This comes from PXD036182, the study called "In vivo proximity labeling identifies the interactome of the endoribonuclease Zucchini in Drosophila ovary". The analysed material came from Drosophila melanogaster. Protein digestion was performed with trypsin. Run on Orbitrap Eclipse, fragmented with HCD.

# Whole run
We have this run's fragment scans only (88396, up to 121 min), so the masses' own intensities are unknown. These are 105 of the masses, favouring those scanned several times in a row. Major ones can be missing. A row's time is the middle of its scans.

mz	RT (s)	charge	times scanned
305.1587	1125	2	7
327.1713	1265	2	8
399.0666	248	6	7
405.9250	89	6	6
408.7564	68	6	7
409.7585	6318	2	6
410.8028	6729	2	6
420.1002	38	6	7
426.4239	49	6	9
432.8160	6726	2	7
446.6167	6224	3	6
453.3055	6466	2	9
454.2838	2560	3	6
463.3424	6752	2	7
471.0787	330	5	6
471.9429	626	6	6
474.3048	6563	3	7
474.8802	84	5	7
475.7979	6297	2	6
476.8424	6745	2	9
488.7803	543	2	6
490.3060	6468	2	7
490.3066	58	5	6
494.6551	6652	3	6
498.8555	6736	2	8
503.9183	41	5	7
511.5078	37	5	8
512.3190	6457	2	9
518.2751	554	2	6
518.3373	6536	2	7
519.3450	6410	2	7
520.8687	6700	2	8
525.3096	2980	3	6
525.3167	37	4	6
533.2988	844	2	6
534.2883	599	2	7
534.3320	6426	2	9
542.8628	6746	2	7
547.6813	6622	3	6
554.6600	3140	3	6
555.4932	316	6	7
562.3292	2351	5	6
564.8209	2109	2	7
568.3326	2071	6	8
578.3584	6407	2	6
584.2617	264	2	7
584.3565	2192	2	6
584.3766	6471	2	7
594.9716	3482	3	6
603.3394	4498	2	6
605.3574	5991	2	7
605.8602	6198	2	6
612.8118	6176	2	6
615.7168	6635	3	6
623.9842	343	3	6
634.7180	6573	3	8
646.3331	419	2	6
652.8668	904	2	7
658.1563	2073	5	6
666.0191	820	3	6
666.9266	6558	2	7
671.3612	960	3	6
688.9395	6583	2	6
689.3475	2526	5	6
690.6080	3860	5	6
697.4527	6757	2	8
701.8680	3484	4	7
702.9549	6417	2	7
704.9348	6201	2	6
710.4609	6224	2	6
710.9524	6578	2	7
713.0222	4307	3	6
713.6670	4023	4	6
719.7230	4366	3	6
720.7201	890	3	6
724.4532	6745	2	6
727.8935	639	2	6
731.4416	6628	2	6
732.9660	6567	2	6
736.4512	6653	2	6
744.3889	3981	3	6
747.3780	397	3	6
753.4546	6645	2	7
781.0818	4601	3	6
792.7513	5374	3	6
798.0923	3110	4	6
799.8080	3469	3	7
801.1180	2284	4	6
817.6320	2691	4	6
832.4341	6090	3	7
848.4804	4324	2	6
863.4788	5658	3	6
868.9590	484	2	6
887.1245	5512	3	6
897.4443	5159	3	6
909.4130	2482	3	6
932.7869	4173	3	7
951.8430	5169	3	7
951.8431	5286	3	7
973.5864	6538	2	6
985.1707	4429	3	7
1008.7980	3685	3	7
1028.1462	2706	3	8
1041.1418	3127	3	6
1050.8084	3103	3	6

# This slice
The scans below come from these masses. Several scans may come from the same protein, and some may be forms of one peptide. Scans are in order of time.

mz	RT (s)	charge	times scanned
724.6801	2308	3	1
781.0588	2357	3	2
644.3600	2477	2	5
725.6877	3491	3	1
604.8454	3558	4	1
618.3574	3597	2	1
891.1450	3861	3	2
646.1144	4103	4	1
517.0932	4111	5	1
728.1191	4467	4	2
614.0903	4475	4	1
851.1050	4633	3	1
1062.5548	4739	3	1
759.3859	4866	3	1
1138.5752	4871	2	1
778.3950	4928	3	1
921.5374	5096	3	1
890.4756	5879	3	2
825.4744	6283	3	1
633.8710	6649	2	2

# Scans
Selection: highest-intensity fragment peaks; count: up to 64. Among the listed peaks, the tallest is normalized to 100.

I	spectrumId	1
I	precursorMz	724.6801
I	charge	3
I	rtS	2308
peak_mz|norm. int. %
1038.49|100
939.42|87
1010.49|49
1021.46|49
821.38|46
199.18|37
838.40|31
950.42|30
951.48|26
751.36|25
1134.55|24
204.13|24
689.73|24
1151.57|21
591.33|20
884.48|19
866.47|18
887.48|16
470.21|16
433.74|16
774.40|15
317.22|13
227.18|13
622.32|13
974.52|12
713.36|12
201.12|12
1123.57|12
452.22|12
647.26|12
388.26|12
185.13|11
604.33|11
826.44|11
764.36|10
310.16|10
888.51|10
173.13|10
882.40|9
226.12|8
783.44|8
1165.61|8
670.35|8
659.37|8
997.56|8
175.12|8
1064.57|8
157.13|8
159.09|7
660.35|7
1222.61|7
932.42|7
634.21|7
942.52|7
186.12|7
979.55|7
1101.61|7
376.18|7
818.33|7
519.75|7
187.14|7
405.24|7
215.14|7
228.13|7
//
Fragment matches: {"204.13": "y2", "317.22": "y3", "388.26": "y4", "604.33": "y6", "764.36": "y7", "821.38": "y8", "950.42": "y9", "1021.46": "y10", "1134.55": "y11", "591.33": "b5", "751.36": "b6", "376.18": "b6++", "882.40": "b7", "939.42": "b8", "470.21": "b8++", "1038.49": "b9", "519.75": "b9++", "1151.57": "b10", "1222.61": "b11", "186.12": "y2-H2O", "932.42": "y9-H2O", "1010.49": "a9", "1123.57": "a10", "157.13": "internal IA-CO", "185.13": "internal IA"}
Proposed peptide: RSSFIC[+57.0215]MGVIAEGC[+57.0215]SEAIGK [confident]
Source protein: FI03275p (CG32164-RA, B5RIL6)
Probably mixed in: LIPNKTAGTLTIIDTGIGM[+15.9949]TK (3+), giving b2 227.18, y4 452.22, y6 622.32, y8 838.40, y9 951.48, y10 1064.57, y11 1165.61

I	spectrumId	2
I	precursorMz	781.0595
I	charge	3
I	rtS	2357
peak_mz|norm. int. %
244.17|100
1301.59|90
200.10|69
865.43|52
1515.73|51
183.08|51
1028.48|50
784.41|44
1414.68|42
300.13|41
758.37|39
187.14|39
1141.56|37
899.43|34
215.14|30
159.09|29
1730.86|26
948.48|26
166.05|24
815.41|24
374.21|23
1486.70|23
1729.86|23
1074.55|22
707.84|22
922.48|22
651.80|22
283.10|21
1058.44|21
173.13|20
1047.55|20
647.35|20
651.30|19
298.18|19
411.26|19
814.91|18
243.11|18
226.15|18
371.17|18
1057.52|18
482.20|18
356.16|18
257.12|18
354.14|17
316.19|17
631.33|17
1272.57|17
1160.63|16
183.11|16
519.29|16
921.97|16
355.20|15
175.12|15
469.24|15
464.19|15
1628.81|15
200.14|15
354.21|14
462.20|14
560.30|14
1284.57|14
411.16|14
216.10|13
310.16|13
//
Fragment matches: {"244.17": "y2", "519.29": "y4", "647.35": "y5", "784.41": "y6", "899.43": "y7", "1028.48": "y8", "1141.56": "y9", "1301.59": "y10", "651.30": "y10++", "1414.68": "y11", "707.84": "y11++", "1515.73": "y12", "758.37": "y12++", "1628.81": "y13", "814.91": "y13++", "1729.86": "y14", "865.43": "y14++", "921.97": "y15++", "200.10": "b2", "257.12": "b3", "371.17": "b4", "226.15": "y2-H2O", "354.21": "y3-H2O", "355.20": "y3-NH3", "1284.57": "y10-NH3", "183.08": "b2-NH3", "354.14": "b4-NH3", "482.20": "b5-NH3", "187.14": "internal IT-CO", "215.14": "internal IT", "243.11": "internal NQ", "298.18": "internal TLT-H2O", "300.13": "internal QGN", "316.19": "internal TLT", "651.80": "y10++ M+1", "815.41": "y13++ M+1", "922.48": "y15++ M+1", "1730.86": "y14 M+1"}
Proposed peptide: AQGNQITLTIC[+57.0215]IEDHQFQPK [confident]
Source protein: F-actin-capping protein subunit alpha (cpa, Q9W2N0)

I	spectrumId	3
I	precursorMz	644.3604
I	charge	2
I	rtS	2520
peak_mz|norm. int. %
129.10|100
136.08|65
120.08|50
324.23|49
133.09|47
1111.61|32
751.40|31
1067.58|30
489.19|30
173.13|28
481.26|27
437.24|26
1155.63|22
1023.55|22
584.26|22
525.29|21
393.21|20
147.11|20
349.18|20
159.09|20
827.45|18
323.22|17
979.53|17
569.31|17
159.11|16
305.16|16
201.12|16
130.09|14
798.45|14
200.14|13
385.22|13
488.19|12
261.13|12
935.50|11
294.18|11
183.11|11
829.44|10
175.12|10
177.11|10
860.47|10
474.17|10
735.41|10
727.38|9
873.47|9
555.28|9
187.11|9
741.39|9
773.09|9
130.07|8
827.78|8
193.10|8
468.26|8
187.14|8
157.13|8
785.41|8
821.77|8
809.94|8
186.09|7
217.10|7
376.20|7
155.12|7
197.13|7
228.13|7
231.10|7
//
Fragment matches: none
Proposed peptide: unknown

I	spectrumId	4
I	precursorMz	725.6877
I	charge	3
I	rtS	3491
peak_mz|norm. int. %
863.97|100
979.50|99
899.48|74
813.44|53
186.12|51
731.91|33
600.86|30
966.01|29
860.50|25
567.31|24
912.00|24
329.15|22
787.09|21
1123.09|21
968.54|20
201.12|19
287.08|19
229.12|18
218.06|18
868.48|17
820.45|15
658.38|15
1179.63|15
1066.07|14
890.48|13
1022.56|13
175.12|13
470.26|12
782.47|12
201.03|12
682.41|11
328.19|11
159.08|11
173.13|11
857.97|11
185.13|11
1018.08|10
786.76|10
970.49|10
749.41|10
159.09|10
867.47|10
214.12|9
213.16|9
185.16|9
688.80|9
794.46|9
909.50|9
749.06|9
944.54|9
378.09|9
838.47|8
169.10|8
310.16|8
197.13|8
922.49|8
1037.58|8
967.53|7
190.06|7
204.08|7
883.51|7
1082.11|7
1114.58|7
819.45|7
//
Fragment matches: {"175.12": "y1", "860.50": "y8", "600.86": "y11++", "658.38": "y12++", "731.91": "y13++", "813.44": "y14++", "863.97": "y15++", "899.48": "y16++", "979.50": "y17++", "218.06": "b2", "378.09": "b3", "890.48": "y16-H2O++", "970.49": "y17-H2O++", "190.06": "a2", "185.13": "internal AL"}
Proposed peptide: GC[+57.0215]C[+57.0215]ATYFDALRPIFIAGSR [confident]
Source protein: FI03275p (CG32164-RA, B5RIL6)

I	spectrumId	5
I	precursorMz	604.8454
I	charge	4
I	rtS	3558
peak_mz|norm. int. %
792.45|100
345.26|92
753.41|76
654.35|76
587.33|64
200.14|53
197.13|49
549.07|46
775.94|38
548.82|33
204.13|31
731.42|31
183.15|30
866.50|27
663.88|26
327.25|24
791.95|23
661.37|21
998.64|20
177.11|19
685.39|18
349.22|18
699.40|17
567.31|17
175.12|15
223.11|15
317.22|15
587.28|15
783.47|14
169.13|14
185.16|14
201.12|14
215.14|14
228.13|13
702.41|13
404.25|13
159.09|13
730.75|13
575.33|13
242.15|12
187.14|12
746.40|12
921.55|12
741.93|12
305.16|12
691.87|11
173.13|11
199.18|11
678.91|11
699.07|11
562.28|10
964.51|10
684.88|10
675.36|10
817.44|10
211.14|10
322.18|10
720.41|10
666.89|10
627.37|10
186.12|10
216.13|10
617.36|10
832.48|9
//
Fragment matches: {"204.13": "y2", "317.22": "y3", "404.25": "y4", "567.31": "y5", "654.35": "y6", "753.41": "y7", "866.50": "y8", "691.87": "y12++", "661.37": "y17+++", "699.07": "y18+++", "731.42": "y19+++", "548.82": "y19++++", "322.18": "b3", "921.55": "b8", "575.33": "b10++", "775.94": "b13++", "832.48": "b14++", "617.36": "b16+++", "186.12": "y2-H2O", "197.13": "a2", "159.09": "W immonium", "549.07": "y19++++ M+1", "699.40": "y18+++ M+1"}
Proposed peptide: [-17.0265]-QLPITRTKIDWSKIVSYSIGK [confident]
Source protein: F-actin-capping protein subunit alpha (cpa, Q9W2N0)

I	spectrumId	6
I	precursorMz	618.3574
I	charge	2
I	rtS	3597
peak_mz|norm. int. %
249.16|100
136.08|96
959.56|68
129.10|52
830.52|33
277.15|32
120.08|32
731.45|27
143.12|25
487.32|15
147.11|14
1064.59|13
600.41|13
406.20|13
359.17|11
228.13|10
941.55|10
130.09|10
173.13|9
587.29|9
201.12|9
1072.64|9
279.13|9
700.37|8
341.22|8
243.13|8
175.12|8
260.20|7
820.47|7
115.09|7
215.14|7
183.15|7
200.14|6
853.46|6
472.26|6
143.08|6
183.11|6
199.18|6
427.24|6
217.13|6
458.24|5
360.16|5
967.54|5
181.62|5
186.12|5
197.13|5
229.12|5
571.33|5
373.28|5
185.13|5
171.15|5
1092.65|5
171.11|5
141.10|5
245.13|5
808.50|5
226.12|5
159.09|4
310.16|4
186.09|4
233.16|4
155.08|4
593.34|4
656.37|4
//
Fragment matches: {"147.11": "y1", "260.20": "y2", "373.28": "y3", "487.32": "y4", "600.41": "y5", "731.45": "y6", "830.52": "y7", "959.56": "y8", "1072.64": "y9", "277.15": "b2", "406.20": "b3", "129.10": "y1-H2O", "130.09": "y1-NH3", "941.55": "y8-H2O", "249.16": "a2", "200.14": "internal LN-CO", "201.12": "internal EV-CO", "215.14": "internal LE-CO", "228.13": "internal LN", "229.12": "internal EV", "243.13": "internal LE", "341.22": "internal LNI", "359.17": "internal MLN", "360.16": "internal EVM", "458.24": "internal VMLN", "472.26": "internal MLNI", "136.08": "Y immonium"}
Proposed peptide: YLEVMLNIIK [confident]
Source protein: FI03275p (CG32164-RA, B5RIL6)

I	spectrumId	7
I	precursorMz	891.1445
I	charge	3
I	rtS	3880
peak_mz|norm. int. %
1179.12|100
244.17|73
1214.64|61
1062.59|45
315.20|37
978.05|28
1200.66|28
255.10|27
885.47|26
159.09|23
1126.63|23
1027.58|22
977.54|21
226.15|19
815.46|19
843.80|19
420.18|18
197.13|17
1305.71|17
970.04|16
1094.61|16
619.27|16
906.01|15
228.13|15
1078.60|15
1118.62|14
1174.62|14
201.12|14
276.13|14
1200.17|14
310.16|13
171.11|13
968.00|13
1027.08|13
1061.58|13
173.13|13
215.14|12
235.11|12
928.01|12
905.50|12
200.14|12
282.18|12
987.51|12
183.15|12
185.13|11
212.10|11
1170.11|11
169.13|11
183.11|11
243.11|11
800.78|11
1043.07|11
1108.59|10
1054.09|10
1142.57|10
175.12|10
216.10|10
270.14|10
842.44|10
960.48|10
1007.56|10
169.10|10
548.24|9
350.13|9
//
Fragment matches: {"244.17": "y2", "315.20": "y3", "928.01": "y18++", "977.54": "y19++", "1027.08": "y20++", "1062.59": "y21++", "1126.63": "y22++", "1200.17": "y23++", "420.18": "b3", "548.24": "b4", "619.27": "b5", "1179.12": "b22++", "1214.64": "b23++", "226.15": "y2-H2O", "1054.09": "y21-NH3++", "255.10": "b2-H2O", "1170.11": "b22-H2O++", "885.47": "p-NH3+++", "169.10": "internal AP", "171.11": "internal AV", "276.13": "internal FQ", "978.05": "y19++ M+1", "1027.58": "y20++ M+1", "1200.66": "y23++ M+1"}
Proposed peptide: [+42.0106]-TEFQAVVFAAGRGTRLPEVLGDAPK [probable]
Source protein: Translation initiation factor eIF2B subunit gamma (eIF2Bgamma, A1ZA22)

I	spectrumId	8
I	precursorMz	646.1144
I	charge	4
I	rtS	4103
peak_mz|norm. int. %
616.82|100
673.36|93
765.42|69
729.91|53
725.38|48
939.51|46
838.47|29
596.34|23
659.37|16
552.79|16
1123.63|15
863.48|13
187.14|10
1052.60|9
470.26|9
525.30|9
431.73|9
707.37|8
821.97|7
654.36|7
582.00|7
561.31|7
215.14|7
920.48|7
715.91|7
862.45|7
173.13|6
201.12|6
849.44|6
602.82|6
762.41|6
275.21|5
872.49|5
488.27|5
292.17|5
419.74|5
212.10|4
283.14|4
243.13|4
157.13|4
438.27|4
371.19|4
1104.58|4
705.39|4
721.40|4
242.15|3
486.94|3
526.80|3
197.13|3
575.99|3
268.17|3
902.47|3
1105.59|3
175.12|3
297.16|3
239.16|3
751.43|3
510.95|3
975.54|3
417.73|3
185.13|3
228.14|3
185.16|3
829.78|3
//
Fragment matches: {"275.21": "y2", "438.27": "y3", "525.30": "y4", "596.34": "y5", "838.47": "y7", "419.74": "y7++", "939.51": "y8", "470.26": "y8++", "1052.60": "y9", "526.80": "y9++", "1123.63": "y10", "228.14": "b2", "654.36": "b6", "862.45": "b8", "431.73": "b8++", "975.54": "b9", "488.27": "b9++", "1104.58": "b10", "552.79": "b10++", "616.82": "b11++", "673.36": "b12++", "729.91": "b13++", "486.94": "b13+++", "765.42": "b14++", "821.97": "b15++", "872.49": "b16++", "582.00": "b16+++", "721.40": "b13-NH3++", "863.48": "b16-H2O++", "157.13": "internal LA-CO", "173.13": "internal SI-CO", "185.13": "internal LA", "187.14": "internal IT-CO", "197.13": "internal IT-H2O", "201.12": "internal SI", "215.14": "internal IT", "242.15": "internal QI", "243.13": "internal IE", "292.17": "internal YK", "371.19": "internal LEQ"}
Proposed peptide: ARPSIEAHLEQILAITIEASYKK [confident]
Source protein: FI03275p (CG32164-RA, B5RIL6)

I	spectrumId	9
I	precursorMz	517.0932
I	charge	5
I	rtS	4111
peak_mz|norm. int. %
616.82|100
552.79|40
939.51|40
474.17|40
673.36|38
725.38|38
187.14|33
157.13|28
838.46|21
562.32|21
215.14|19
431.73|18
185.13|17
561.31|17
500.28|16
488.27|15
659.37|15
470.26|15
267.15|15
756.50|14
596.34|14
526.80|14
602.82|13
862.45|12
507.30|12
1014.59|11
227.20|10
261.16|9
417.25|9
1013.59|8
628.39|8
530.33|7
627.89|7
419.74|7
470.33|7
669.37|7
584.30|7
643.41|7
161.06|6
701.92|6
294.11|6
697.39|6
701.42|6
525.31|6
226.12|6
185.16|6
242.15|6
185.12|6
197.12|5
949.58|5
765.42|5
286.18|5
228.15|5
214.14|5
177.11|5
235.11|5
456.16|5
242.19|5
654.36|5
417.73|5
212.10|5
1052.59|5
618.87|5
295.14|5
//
Same neutral mass as scan 8, at another charge and at about the same time. Recurring here: that scan's b14++, y5, y7, y7++, y8, y8++, y9 and y9++.
Fragment matches: {"596.34": "y5", "838.46": "y7", "419.74": "y7++", "939.51": "y8", "470.26": "y8++", "1052.59": "y9", "526.80": "y9++", "562.32": "y10++", "618.87": "y11++", "228.15": "b2", "654.36": "b6", "862.45": "b8", "431.73": "b8++", "488.27": "b9++", "552.79": "b10++", "616.82": "b11++", "673.36": "b12++", "765.42": "b14++", "157.13": "internal LA-CO", "185.13": "internal LA", "187.14": "internal IT-CO", "215.14": "internal IT", "242.15": "internal QI", "286.18": "internal AIT"}
Proposed peptide: ARPSIEAHLEQILAITIEASYKK [confident]
Source protein: FI03275p (CG32164-RA, B5RIL6)

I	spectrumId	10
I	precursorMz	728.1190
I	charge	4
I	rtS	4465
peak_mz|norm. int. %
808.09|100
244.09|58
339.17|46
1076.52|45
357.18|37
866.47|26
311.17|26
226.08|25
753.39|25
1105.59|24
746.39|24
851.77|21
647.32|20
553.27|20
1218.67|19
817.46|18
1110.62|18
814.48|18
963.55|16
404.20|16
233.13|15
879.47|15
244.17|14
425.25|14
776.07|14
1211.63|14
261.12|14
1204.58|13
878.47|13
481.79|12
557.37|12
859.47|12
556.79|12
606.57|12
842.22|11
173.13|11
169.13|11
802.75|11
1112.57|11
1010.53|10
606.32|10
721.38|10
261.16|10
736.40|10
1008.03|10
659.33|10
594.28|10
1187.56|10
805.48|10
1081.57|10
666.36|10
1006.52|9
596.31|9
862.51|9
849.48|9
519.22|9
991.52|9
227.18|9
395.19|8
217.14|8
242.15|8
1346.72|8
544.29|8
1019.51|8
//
Fragment matches: {"244.17": "y2", "404.20": "y3", "519.22": "y4", "647.32": "y5", "746.39": "y6", "859.47": "y7", "1019.51": "y8", "1076.52": "y9", "1204.58": "y10", "659.33": "y11++", "1008.03": "y17++", "1081.57": "y18++", "721.38": "y18+++", "1211.63": "y20++", "808.09": "y20+++", "851.77": "y21+++", "244.09": "b2", "357.18": "b3", "1187.56": "y10-NH3", "594.28": "y10-NH3++", "226.08": "b2-H2O", "339.17": "b3-H2O", "233.13": "internal PY-CO", "242.15": "internal LQ", "261.12": "internal PY"}
Proposed peptide: ENLMPYFPRIMTVLQGC[+57.0215]LVKDC[+57.0215]PK [confident]
Source protein: FI03275p (CG32164-RA, B5RIL6)

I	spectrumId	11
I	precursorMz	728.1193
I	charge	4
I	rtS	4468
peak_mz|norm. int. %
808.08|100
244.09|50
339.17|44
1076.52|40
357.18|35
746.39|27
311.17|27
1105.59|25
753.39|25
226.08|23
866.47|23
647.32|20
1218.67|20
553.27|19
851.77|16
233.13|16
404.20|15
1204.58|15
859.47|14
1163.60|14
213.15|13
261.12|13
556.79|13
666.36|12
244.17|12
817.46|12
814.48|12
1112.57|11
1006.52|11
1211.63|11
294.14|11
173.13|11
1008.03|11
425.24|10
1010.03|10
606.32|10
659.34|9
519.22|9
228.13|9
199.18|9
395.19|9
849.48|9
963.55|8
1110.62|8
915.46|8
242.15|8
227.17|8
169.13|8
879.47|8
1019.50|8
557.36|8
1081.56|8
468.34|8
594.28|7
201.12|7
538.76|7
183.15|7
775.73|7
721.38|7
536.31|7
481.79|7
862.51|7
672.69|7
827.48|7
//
Same precursor as scan 10 and at about the same time. Recurring here: that scan's y10, y11++, y17++, y18++, y18+++, y20++, y20+++ and y21+++.
Fragment matches: {"244.17": "y2", "404.20": "y3", "519.22": "y4", "647.32": "y5", "746.39": "y6", "859.47": "y7", "1019.50": "y8", "1076.52": "y9", "538.76": "y9++", "1204.58": "y10", "659.34": "y11++", "1008.03": "y17++", "1081.56": "y18++", "721.38": "y18+++", "775.73": "y19+++", "1211.63": "y20++", "808.08": "y20+++", "851.77": "y21+++", "244.09": "b2", "357.18": "b3", "594.28": "y10-NH3++", "226.08": "b2-H2O", "339.17": "b3-H2O", "173.13": "internal TV-CO", "201.12": "internal TV", "228.13": "internal NL", "233.13": "internal PY-CO", "242.15": "internal LQ", "261.12": "internal PY"}
Proposed peptide: ENLMPYFPRIMTVLQGC[+57.0215]LVKDC[+57.0215]PK [confident]
Source protein: FI03275p (CG32164-RA, B5RIL6)

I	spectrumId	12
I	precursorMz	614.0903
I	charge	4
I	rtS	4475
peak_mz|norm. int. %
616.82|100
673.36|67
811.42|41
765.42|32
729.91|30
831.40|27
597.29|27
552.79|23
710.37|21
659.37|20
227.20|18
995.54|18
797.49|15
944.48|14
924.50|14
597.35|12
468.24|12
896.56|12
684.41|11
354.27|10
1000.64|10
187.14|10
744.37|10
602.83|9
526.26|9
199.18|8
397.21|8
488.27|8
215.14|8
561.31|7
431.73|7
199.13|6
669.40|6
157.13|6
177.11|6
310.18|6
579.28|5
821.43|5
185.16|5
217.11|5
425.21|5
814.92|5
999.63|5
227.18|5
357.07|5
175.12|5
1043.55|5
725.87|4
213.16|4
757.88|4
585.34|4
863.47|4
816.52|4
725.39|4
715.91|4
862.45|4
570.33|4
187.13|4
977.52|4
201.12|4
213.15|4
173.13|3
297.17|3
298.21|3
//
Against scan 8, the neutral mass is about 128.10 Da lighter. The peaks in common include scan 8's b8, b8++, b9++, b10++, b11++, b12++, b13++ and b14++. Shifted by that mass: scan 8's y3 to 310.18 (y2 here), y4 to 397.21 (y3 here), y5 to 468.24 (y4 here), y7 to 710.37 (y6 here), y8 to 811.42 (y7 here).
Fragment matches: {"310.18": "y2", "397.21": "y3", "468.24": "y4", "597.29": "y5", "710.37": "y6", "811.42": "y7", "924.50": "y8", "995.54": "y9", "725.39": "b7", "862.45": "b8", "431.73": "b8++", "488.27": "b9++", "552.79": "b10++", "616.82": "b11++", "673.36": "b12++", "729.91": "b13++", "765.42": "b14++", "579.28": "y5-H2O", "977.52": "y9-H2O", "173.13": "internal SI-CO", "187.14": "internal IT-CO", "199.18": "internal IL-CO", "201.12": "internal SI", "215.14": "internal IT", "227.18": "internal IL", "298.21": "internal ILA"}
Proposed peptide: ARPSIEAHLEQILAITIEASYK [confident]
Source protein: FI03275p (CG32164-RA, B5RIL6)
Probably mixed in: KVPPYVLVLSAFTSYR (3+), giving y1 175.12, y3 425.21, y4 526.26, b5 585.34, b6 684.41, y6 744.37, b7 797.49, y7 831.40, b8 896.56, y8 944.48, y9 1043.55

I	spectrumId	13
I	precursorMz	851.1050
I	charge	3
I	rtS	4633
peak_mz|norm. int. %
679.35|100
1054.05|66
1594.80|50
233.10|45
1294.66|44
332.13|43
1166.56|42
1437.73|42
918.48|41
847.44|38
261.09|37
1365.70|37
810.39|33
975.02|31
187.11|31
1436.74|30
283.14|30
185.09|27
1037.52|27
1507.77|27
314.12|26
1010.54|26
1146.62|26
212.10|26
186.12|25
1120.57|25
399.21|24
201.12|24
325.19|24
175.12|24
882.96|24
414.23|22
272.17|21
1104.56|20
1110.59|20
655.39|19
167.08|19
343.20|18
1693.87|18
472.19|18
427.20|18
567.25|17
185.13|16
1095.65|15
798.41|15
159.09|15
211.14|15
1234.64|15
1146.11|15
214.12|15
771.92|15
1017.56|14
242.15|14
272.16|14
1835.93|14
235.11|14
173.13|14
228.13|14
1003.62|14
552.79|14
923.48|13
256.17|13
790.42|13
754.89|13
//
Fragment matches: {"175.12": "y1", "272.17": "y2", "679.35": "y5", "810.39": "y6", "923.48": "y7", "1037.52": "y8", "1166.56": "y9", "1294.66": "y10", "1365.70": "y11", "1436.74": "y12", "1507.77": "y13", "1594.80": "y14", "1693.87": "y15", "847.44": "y15++", "882.96": "y16++", "1835.93": "y17", "918.48": "y17++", "975.02": "y18++", "1010.54": "y19++", "1054.05": "y20++", "1110.59": "y21++", "1146.11": "y22++", "261.09": "b2", "332.13": "b3", "283.14": "y4-NH3++", "314.12": "b3-H2O", "427.20": "b4-H2O", "233.10": "a2", "173.13": "internal LS-CO", "185.13": "internal AL", "187.11": "internal VS", "201.12": "internal LS", "214.12": "internal AAA", "228.13": "internal NL", "242.15": "internal AAV", "256.17": "internal AIA", "272.16": "internal ALS", "343.20": "internal ALSA", "1146.62": "y22++ M+1", "1437.73": "y12 M+1"}
Proposed peptide: EMALSAIAAVSAAAKENLMPYFPR [confident]
Source protein: FI03275p (CG32164-RA, B5RIL6)

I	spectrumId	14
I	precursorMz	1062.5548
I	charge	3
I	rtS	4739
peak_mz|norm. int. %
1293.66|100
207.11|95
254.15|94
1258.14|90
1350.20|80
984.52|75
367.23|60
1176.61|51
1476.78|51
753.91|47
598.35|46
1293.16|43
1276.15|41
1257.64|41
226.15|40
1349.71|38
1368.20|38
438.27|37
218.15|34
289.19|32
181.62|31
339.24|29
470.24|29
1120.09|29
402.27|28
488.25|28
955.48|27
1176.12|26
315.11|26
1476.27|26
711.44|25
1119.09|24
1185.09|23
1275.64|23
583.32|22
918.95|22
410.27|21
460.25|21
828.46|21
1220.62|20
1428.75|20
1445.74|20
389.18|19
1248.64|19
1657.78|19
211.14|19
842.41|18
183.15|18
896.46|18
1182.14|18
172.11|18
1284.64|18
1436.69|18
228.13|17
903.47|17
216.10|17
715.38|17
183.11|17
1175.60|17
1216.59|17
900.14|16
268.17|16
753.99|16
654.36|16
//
Fragment matches: {"218.15": "y2", "289.19": "y3", "402.27": "y4", "753.91": "y13++", "1119.09": "y20++", "1176.12": "y21++", "1257.64": "y22++", "1293.16": "y23++", "1349.71": "y24++", "1476.27": "y27++", "984.52": "y27+++", "389.18": "b4", "488.25": "b5", "1248.64": "y22-H2O++", "1284.64": "y23-NH3++", "470.24": "b5-H2O", "583.32": "b6-H2O", "654.36": "b7-H2O", "207.11": "a2", "460.25": "a5", "254.15": "internal PGV", "367.23": "internal PGVL", "438.27": "internal PGVLA", "1176.61": "y21++ M+1", "1258.14": "y22++ M+1", "1293.66": "y23++ M+1", "1350.20": "y24++ M+1", "1476.78": "y27++ M+1"}
Proposed peptide: SFPGVLAYNISKMGVDQFTRC[+57.0215]VALELAAK [probable]
Source protein: RH24570p (CG2907, Q8IGG7)

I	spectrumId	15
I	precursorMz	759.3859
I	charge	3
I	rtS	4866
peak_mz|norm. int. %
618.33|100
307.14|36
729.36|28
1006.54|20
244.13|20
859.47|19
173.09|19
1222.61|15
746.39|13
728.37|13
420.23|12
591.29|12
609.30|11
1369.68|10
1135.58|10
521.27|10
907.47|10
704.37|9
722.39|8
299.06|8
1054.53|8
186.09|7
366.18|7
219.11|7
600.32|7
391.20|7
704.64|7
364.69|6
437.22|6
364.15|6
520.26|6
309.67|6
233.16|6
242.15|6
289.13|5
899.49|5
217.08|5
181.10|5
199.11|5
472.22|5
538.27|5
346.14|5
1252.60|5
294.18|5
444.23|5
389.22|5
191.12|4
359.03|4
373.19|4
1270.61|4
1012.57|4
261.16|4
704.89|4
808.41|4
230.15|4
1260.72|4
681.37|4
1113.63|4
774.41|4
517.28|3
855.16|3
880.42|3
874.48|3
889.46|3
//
Fragment matches: {"307.14": "y2", "420.23": "y3", "521.27": "y4", "618.33": "y5", "309.67": "y5++", "746.39": "y6", "859.47": "y7", "1006.54": "y8", "1135.58": "y9", "1222.61": "y10", "1369.68": "y11", "173.09": "b2", "244.13": "b3", "391.20": "b4", "538.27": "b5", "609.30": "b6", "722.39": "b7", "907.47": "b9", "1054.53": "b10", "1270.61": "b12", "289.13": "y2-H2O", "600.32": "y5-H2O", "728.37": "y6-H2O", "729.36": "y6-NH3", "364.69": "y6-H2O++", "373.19": "b4-H2O", "520.26": "b5-H2O", "591.29": "b6-H2O", "704.37": "b7-H2O", "889.46": "b9-H2O", "1252.60": "b12-H2O", "181.10": "internal PT-H2O", "186.09": "internal GQ", "191.12": "internal AF-CO", "199.11": "internal PT", "217.08": "internal SE", "219.11": "internal AF", "233.16": "internal FL-CO", "242.15": "internal LQ", "261.16": "internal FL", "346.14": "internal FSE-H2O", "364.15": "internal FSE", "366.18": "internal AFF", "389.22": "internal FLQ", "437.22": "internal AAFF", "472.22": "internal PTIC[+57.0215]"}
Proposed peptide: TAAFFALGQFSEFLQPTIC[+57.0215]K [confident]
Source protein: FI03275p (CG32164-RA, B5RIL6)

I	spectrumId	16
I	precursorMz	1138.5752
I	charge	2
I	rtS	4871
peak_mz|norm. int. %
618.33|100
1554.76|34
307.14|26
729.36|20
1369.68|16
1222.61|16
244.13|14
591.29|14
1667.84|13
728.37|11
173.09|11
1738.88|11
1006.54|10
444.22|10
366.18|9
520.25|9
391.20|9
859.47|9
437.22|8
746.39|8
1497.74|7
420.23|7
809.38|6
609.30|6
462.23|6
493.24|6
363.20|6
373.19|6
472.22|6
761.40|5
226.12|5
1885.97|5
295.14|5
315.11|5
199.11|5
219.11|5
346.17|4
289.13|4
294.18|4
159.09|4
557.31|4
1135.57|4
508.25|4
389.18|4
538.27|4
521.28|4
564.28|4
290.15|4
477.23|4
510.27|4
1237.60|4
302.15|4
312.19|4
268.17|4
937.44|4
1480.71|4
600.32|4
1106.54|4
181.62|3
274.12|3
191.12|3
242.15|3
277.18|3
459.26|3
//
The same neutral mass as scan 15, in a different charge state and at about the same time. The peaks in common include scan 15's y4, y5, y6, y7, y8, y9, y10 and y11.
Fragment matches: {"307.14": "y2", "420.23": "y3", "521.28": "y4", "618.33": "y5", "746.39": "y6", "859.47": "y7", "1006.54": "y8", "1135.57": "y9", "1222.61": "y10", "1369.68": "y11", "1497.74": "y12", "1554.76": "y13", "1667.84": "y14", "1738.88": "y15", "173.09": "b2", "244.13": "b3", "391.20": "b4", "538.27": "b5", "609.30": "b6", "289.13": "y2-H2O", "600.32": "y5-H2O", "728.37": "y6-H2O", "729.36": "y6-NH3", "1480.71": "y12-NH3", "226.12": "b3-H2O", "373.19": "b4-H2O", "520.25": "b5-H2O", "591.29": "b6-H2O", "761.40": "b8-H2O", "363.20": "a4", "510.27": "a5", "191.12": "internal AF-CO", "199.11": "internal PT", "219.11": "internal AF", "242.15": "internal LQ", "274.12": "internal IC[+57.0215]", "290.15": "internal AAF", "294.18": "internal PTI-H2O", "295.14": "internal FF", "312.19": "internal PTI", "366.18": "internal AFF", "437.22": "internal AAFF", "472.22": "internal PTIC[+57.0215]", "477.23": "internal SEFL"}
Proposed peptide: TAAFFALGQFSEFLQPTIC[+57.0215]K [confident]
Source protein: FI03275p (CG32164-RA, B5RIL6)

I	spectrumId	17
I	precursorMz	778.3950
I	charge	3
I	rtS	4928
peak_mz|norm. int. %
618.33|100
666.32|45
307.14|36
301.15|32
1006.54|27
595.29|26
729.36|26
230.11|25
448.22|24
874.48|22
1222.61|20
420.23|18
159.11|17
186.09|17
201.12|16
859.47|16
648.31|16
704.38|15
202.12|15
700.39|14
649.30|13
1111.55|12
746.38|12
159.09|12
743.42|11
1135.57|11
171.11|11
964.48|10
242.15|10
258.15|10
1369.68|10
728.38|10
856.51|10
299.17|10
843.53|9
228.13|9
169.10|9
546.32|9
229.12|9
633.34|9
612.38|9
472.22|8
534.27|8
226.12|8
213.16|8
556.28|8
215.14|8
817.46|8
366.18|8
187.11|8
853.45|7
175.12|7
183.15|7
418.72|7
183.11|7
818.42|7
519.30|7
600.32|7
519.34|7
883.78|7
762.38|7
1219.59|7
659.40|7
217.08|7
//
Compared with scan 15, this peptide measures about 57.03 Da heavier. Recurring here: scan 15's y3, y5, y6, y7, y8, y9, y10 and y11. Moved by the same mass: scan 15's b2 to 230.11, b3 to 301.15, b4 to 448.22, b5 to 595.29, b6 to 666.32.
Fragment matches: {"307.14": "y2", "420.23": "y3", "618.33": "y5", "746.38": "y6", "859.47": "y7", "1006.54": "y8", "1135.57": "y9", "1222.61": "y10", "1369.68": "y11", "230.11": "b2", "301.15": "b3", "448.22": "b4", "595.29": "b5", "666.32": "b6", "964.48": "b9", "1111.55": "b10", "600.32": "y5-H2O", "728.38": "y6-H2O", "729.36": "y6-NH3", "648.31": "b6-H2O", "818.42": "b8-H2O", "202.12": "a2", "171.11": "internal LG", "186.09": "internal GQ", "215.14": "internal TI", "217.08": "internal SE", "226.12": "internal QP", "242.15": "internal LQ", "299.17": "internal LGQ", "366.18": "internal AFF", "472.22": "internal PTIC[+57.0215]"}
Proposed peptide: [+57.0215]-TAAFFALGQFSEFLQPTIC[+57.0215]K [likely]
Source protein: FI03275p (CG32164-RA, B5RIL6), if the peptide is right

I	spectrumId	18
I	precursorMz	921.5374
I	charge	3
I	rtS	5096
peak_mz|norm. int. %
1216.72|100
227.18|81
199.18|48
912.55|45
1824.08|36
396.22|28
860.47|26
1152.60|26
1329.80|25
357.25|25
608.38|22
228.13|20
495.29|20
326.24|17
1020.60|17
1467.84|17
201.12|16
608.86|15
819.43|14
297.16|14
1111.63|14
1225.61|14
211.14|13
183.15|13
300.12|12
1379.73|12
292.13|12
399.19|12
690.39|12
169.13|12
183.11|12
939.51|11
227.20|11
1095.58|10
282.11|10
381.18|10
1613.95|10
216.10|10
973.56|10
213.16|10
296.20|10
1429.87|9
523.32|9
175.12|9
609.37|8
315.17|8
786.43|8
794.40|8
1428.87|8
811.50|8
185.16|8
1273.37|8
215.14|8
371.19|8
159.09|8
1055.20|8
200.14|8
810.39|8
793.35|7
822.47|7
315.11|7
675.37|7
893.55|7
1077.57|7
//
Fragment matches: {"357.25": "y3", "1020.60": "y8", "1216.72": "y10", "608.86": "y10++", "1329.80": "y11", "1428.87": "y12", "1613.95": "y14", "1824.08": "y16", "912.55": "y16++", "1111.63": "y20++", "227.18": "b2", "326.24": "b3", "939.51": "b9", "523.32": "b5-H2O", "199.18": "a2", "183.11": "internal VT-H2O", "183.15": "internal PL-CO", "185.16": "internal IV-CO", "201.12": "internal VT", "211.14": "internal PL", "213.16": "internal IV", "216.10": "internal TN", "282.11": "internal PDS-H2O", "297.16": "internal VTN-H2O", "300.12": "internal PDS", "315.17": "internal VTN", "396.22": "internal PLGQ", "399.19": "internal PDSV", "495.29": "internal PLGQV", "608.38": "internal PLGQVL", "159.09": "W immonium", "1429.87": "y12 M+1"}
Proposed peptide: LIVTNPDSVPLGQVLPVWLNHLPLK [probable]
Source protein: FI03275p (CG32164-RA, B5RIL6)
Probably mixed in: INKKEVVEAVTVLETPPM[+15.9949]IVVGAVGYIETPFGLR (4+), giving y1 175.12, b2 228.13, y6 690.39, b7 811.50, y7 819.43, y9 1095.58, y10 1152.60, y13 1379.73

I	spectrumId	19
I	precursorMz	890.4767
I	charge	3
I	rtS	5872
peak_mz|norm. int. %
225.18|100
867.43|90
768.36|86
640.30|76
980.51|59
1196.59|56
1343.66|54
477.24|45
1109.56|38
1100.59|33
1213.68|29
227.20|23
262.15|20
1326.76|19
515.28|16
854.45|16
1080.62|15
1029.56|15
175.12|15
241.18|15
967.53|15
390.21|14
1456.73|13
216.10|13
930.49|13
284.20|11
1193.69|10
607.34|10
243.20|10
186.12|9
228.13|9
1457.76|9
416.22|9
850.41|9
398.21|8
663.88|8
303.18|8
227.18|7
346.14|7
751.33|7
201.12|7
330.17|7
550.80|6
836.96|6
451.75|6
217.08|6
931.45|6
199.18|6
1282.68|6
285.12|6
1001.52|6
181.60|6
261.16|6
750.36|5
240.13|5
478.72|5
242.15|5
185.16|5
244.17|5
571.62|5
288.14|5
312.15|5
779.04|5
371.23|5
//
Fragment matches: {"175.12": "y1", "262.15": "y2", "390.21": "y3", "477.24": "y4", "640.30": "y5", "768.36": "y6", "867.43": "y7", "980.51": "y8", "1109.56": "y9", "1196.59": "y10", "1343.66": "y11", "1456.73": "y12", "186.12": "b2", "416.22": "b4", "515.28": "b5", "930.49": "b9", "1029.56": "b10", "1100.59": "b11", "550.80": "b11++", "1213.68": "b12", "607.34": "b12++", "1326.76": "b13", "663.88": "b13++", "750.36": "y6-H2O", "751.33": "y6-NH3", "850.41": "y7-NH3", "398.21": "b4-H2O", "199.18": "internal LL-CO", "201.12": "internal SI", "216.10": "internal SQ", "217.08": "internal SE", "227.18": "internal LL", "228.13": "internal VQ", "261.16": "internal LF", "284.20": "internal IVA", "312.15": "internal TEV-H2O", "330.17": "internal TEV", "371.23": "internal SIVA"}
Proposed peptide: GKTEVSQSIVALLFSEIVQYSQSR [confident]
Source protein: Trafficking protein particle complex subunit 5 (Trs31, Q7K2Q8)

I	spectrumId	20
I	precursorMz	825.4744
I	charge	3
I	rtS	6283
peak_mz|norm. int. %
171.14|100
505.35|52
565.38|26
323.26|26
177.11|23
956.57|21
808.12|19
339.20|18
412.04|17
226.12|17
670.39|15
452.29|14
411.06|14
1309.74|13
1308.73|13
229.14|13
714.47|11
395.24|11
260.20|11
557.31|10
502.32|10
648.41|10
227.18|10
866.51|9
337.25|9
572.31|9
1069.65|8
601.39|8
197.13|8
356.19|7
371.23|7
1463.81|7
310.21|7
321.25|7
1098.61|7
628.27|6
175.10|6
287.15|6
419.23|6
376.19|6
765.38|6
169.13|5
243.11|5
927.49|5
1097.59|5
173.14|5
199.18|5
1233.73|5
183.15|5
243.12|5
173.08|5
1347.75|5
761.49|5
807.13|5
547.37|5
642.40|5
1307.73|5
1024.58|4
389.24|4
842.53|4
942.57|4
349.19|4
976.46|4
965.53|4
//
Fragment matches: {"260.20": "y2", "389.24": "y3", "502.32": "y4", "601.39": "y5", "714.47": "y6", "842.53": "y7", "956.57": "y8", "1069.65": "y9", "1347.75": "y11", "557.31": "b5", "670.39": "b6", "866.51": "b8", "371.23": "y3-H2O", "642.40": "a6"}
Proposed peptide: FAPQILPVLFDYLNQLVLELK picked at isotope +1 [confident]
Source protein: FI03275p (CG32164-RA, B5RIL6)

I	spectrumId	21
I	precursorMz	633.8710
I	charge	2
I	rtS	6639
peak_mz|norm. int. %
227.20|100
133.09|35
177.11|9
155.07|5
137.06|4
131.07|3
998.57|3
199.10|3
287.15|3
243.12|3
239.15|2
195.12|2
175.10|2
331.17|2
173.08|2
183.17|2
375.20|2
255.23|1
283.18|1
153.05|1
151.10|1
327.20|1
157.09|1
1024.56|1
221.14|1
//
Fragment matches: none
Proposed peptide: unassigned

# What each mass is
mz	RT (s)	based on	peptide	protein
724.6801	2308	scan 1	RSSFIC[+57.0215]MGVIAEGC[+57.0215]SEAIGK	FI03275p (B5RIL6)
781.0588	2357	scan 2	AQGNQITLTIC[+57.0215]IEDHQFQPK	cpa
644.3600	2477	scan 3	no label	-
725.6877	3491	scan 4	GC[+57.0215]C[+57.0215]ATYFDALRPIFIAGSR	FI03275p (B5RIL6)
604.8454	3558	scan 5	[-17.0265]-QLPITRTKIDWSKIVSYSIGK	cpa
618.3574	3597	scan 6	YLEVMLNIIK	FI03275p (B5RIL6)
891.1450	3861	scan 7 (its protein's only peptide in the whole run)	[+42.0106]-TEFQAVVFAAGRGTRLPEVLGDAPK	eIF2Bgamma (rests on one peptide)
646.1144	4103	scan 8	ARPSIEAHLEQILAITIEASYKK	FI03275p (B5RIL6)
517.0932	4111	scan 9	ARPSIEAHLEQILAITIEASYKK	FI03275p (B5RIL6)
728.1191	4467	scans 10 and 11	ENLMPYFPRIMTVLQGC[+57.0215]LVKDC[+57.0215]PK	FI03275p (B5RIL6)
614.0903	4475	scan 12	ARPSIEAHLEQILAITIEASYK	FI03275p (B5RIL6)
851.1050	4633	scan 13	EMALSAIAAVSAAAKENLMPYFPR	FI03275p (B5RIL6)
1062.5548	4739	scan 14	SFPGVLAYNISKMGVDQFTRC[+57.0215]VALELAAK	RH24570p (Q8IGG7)
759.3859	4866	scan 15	TAAFFALGQFSEFLQPTIC[+57.0215]K	FI03275p (B5RIL6)
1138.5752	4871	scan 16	TAAFFALGQFSEFLQPTIC[+57.0215]K	FI03275p (B5RIL6)
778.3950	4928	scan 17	[+57.0215]-TAAFFALGQFSEFLQPTIC[+57.0215]K (uncertain)	FI03275p (B5RIL6), if the peptide is right
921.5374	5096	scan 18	LIVTNPDSVPLGQVLPVWLNHLPLK	FI03275p (B5RIL6)
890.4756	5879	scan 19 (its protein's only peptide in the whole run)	GKTEVSQSIVALLFSEIVQYSQSR	Trs31 (rests on one peptide)
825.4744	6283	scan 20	FAPQILPVLFDYLNQLVLELK picked at isotope +1	FI03275p (B5RIL6)
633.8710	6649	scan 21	no label	-

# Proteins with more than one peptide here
- Scans 1, 4, 6, 8, 9, 10, 11, 12, 13, 15, 16, 18 and 20: 10 peptides of FI03275p (CG32164-RA, B5RIL6). These scans cover residues 413-432, 434-443, 455-495, 547-585, 934-952, 1011-1035 and 1055-1077 of its 1120 residues. Scan 17 may belong here too.
- Scans 2 and 5: 2 peptides of F-actin-capping protein subunit alpha (cpa, Q9W2N0). These scans cover residues 145-164 and 261-281 of its 286 residues.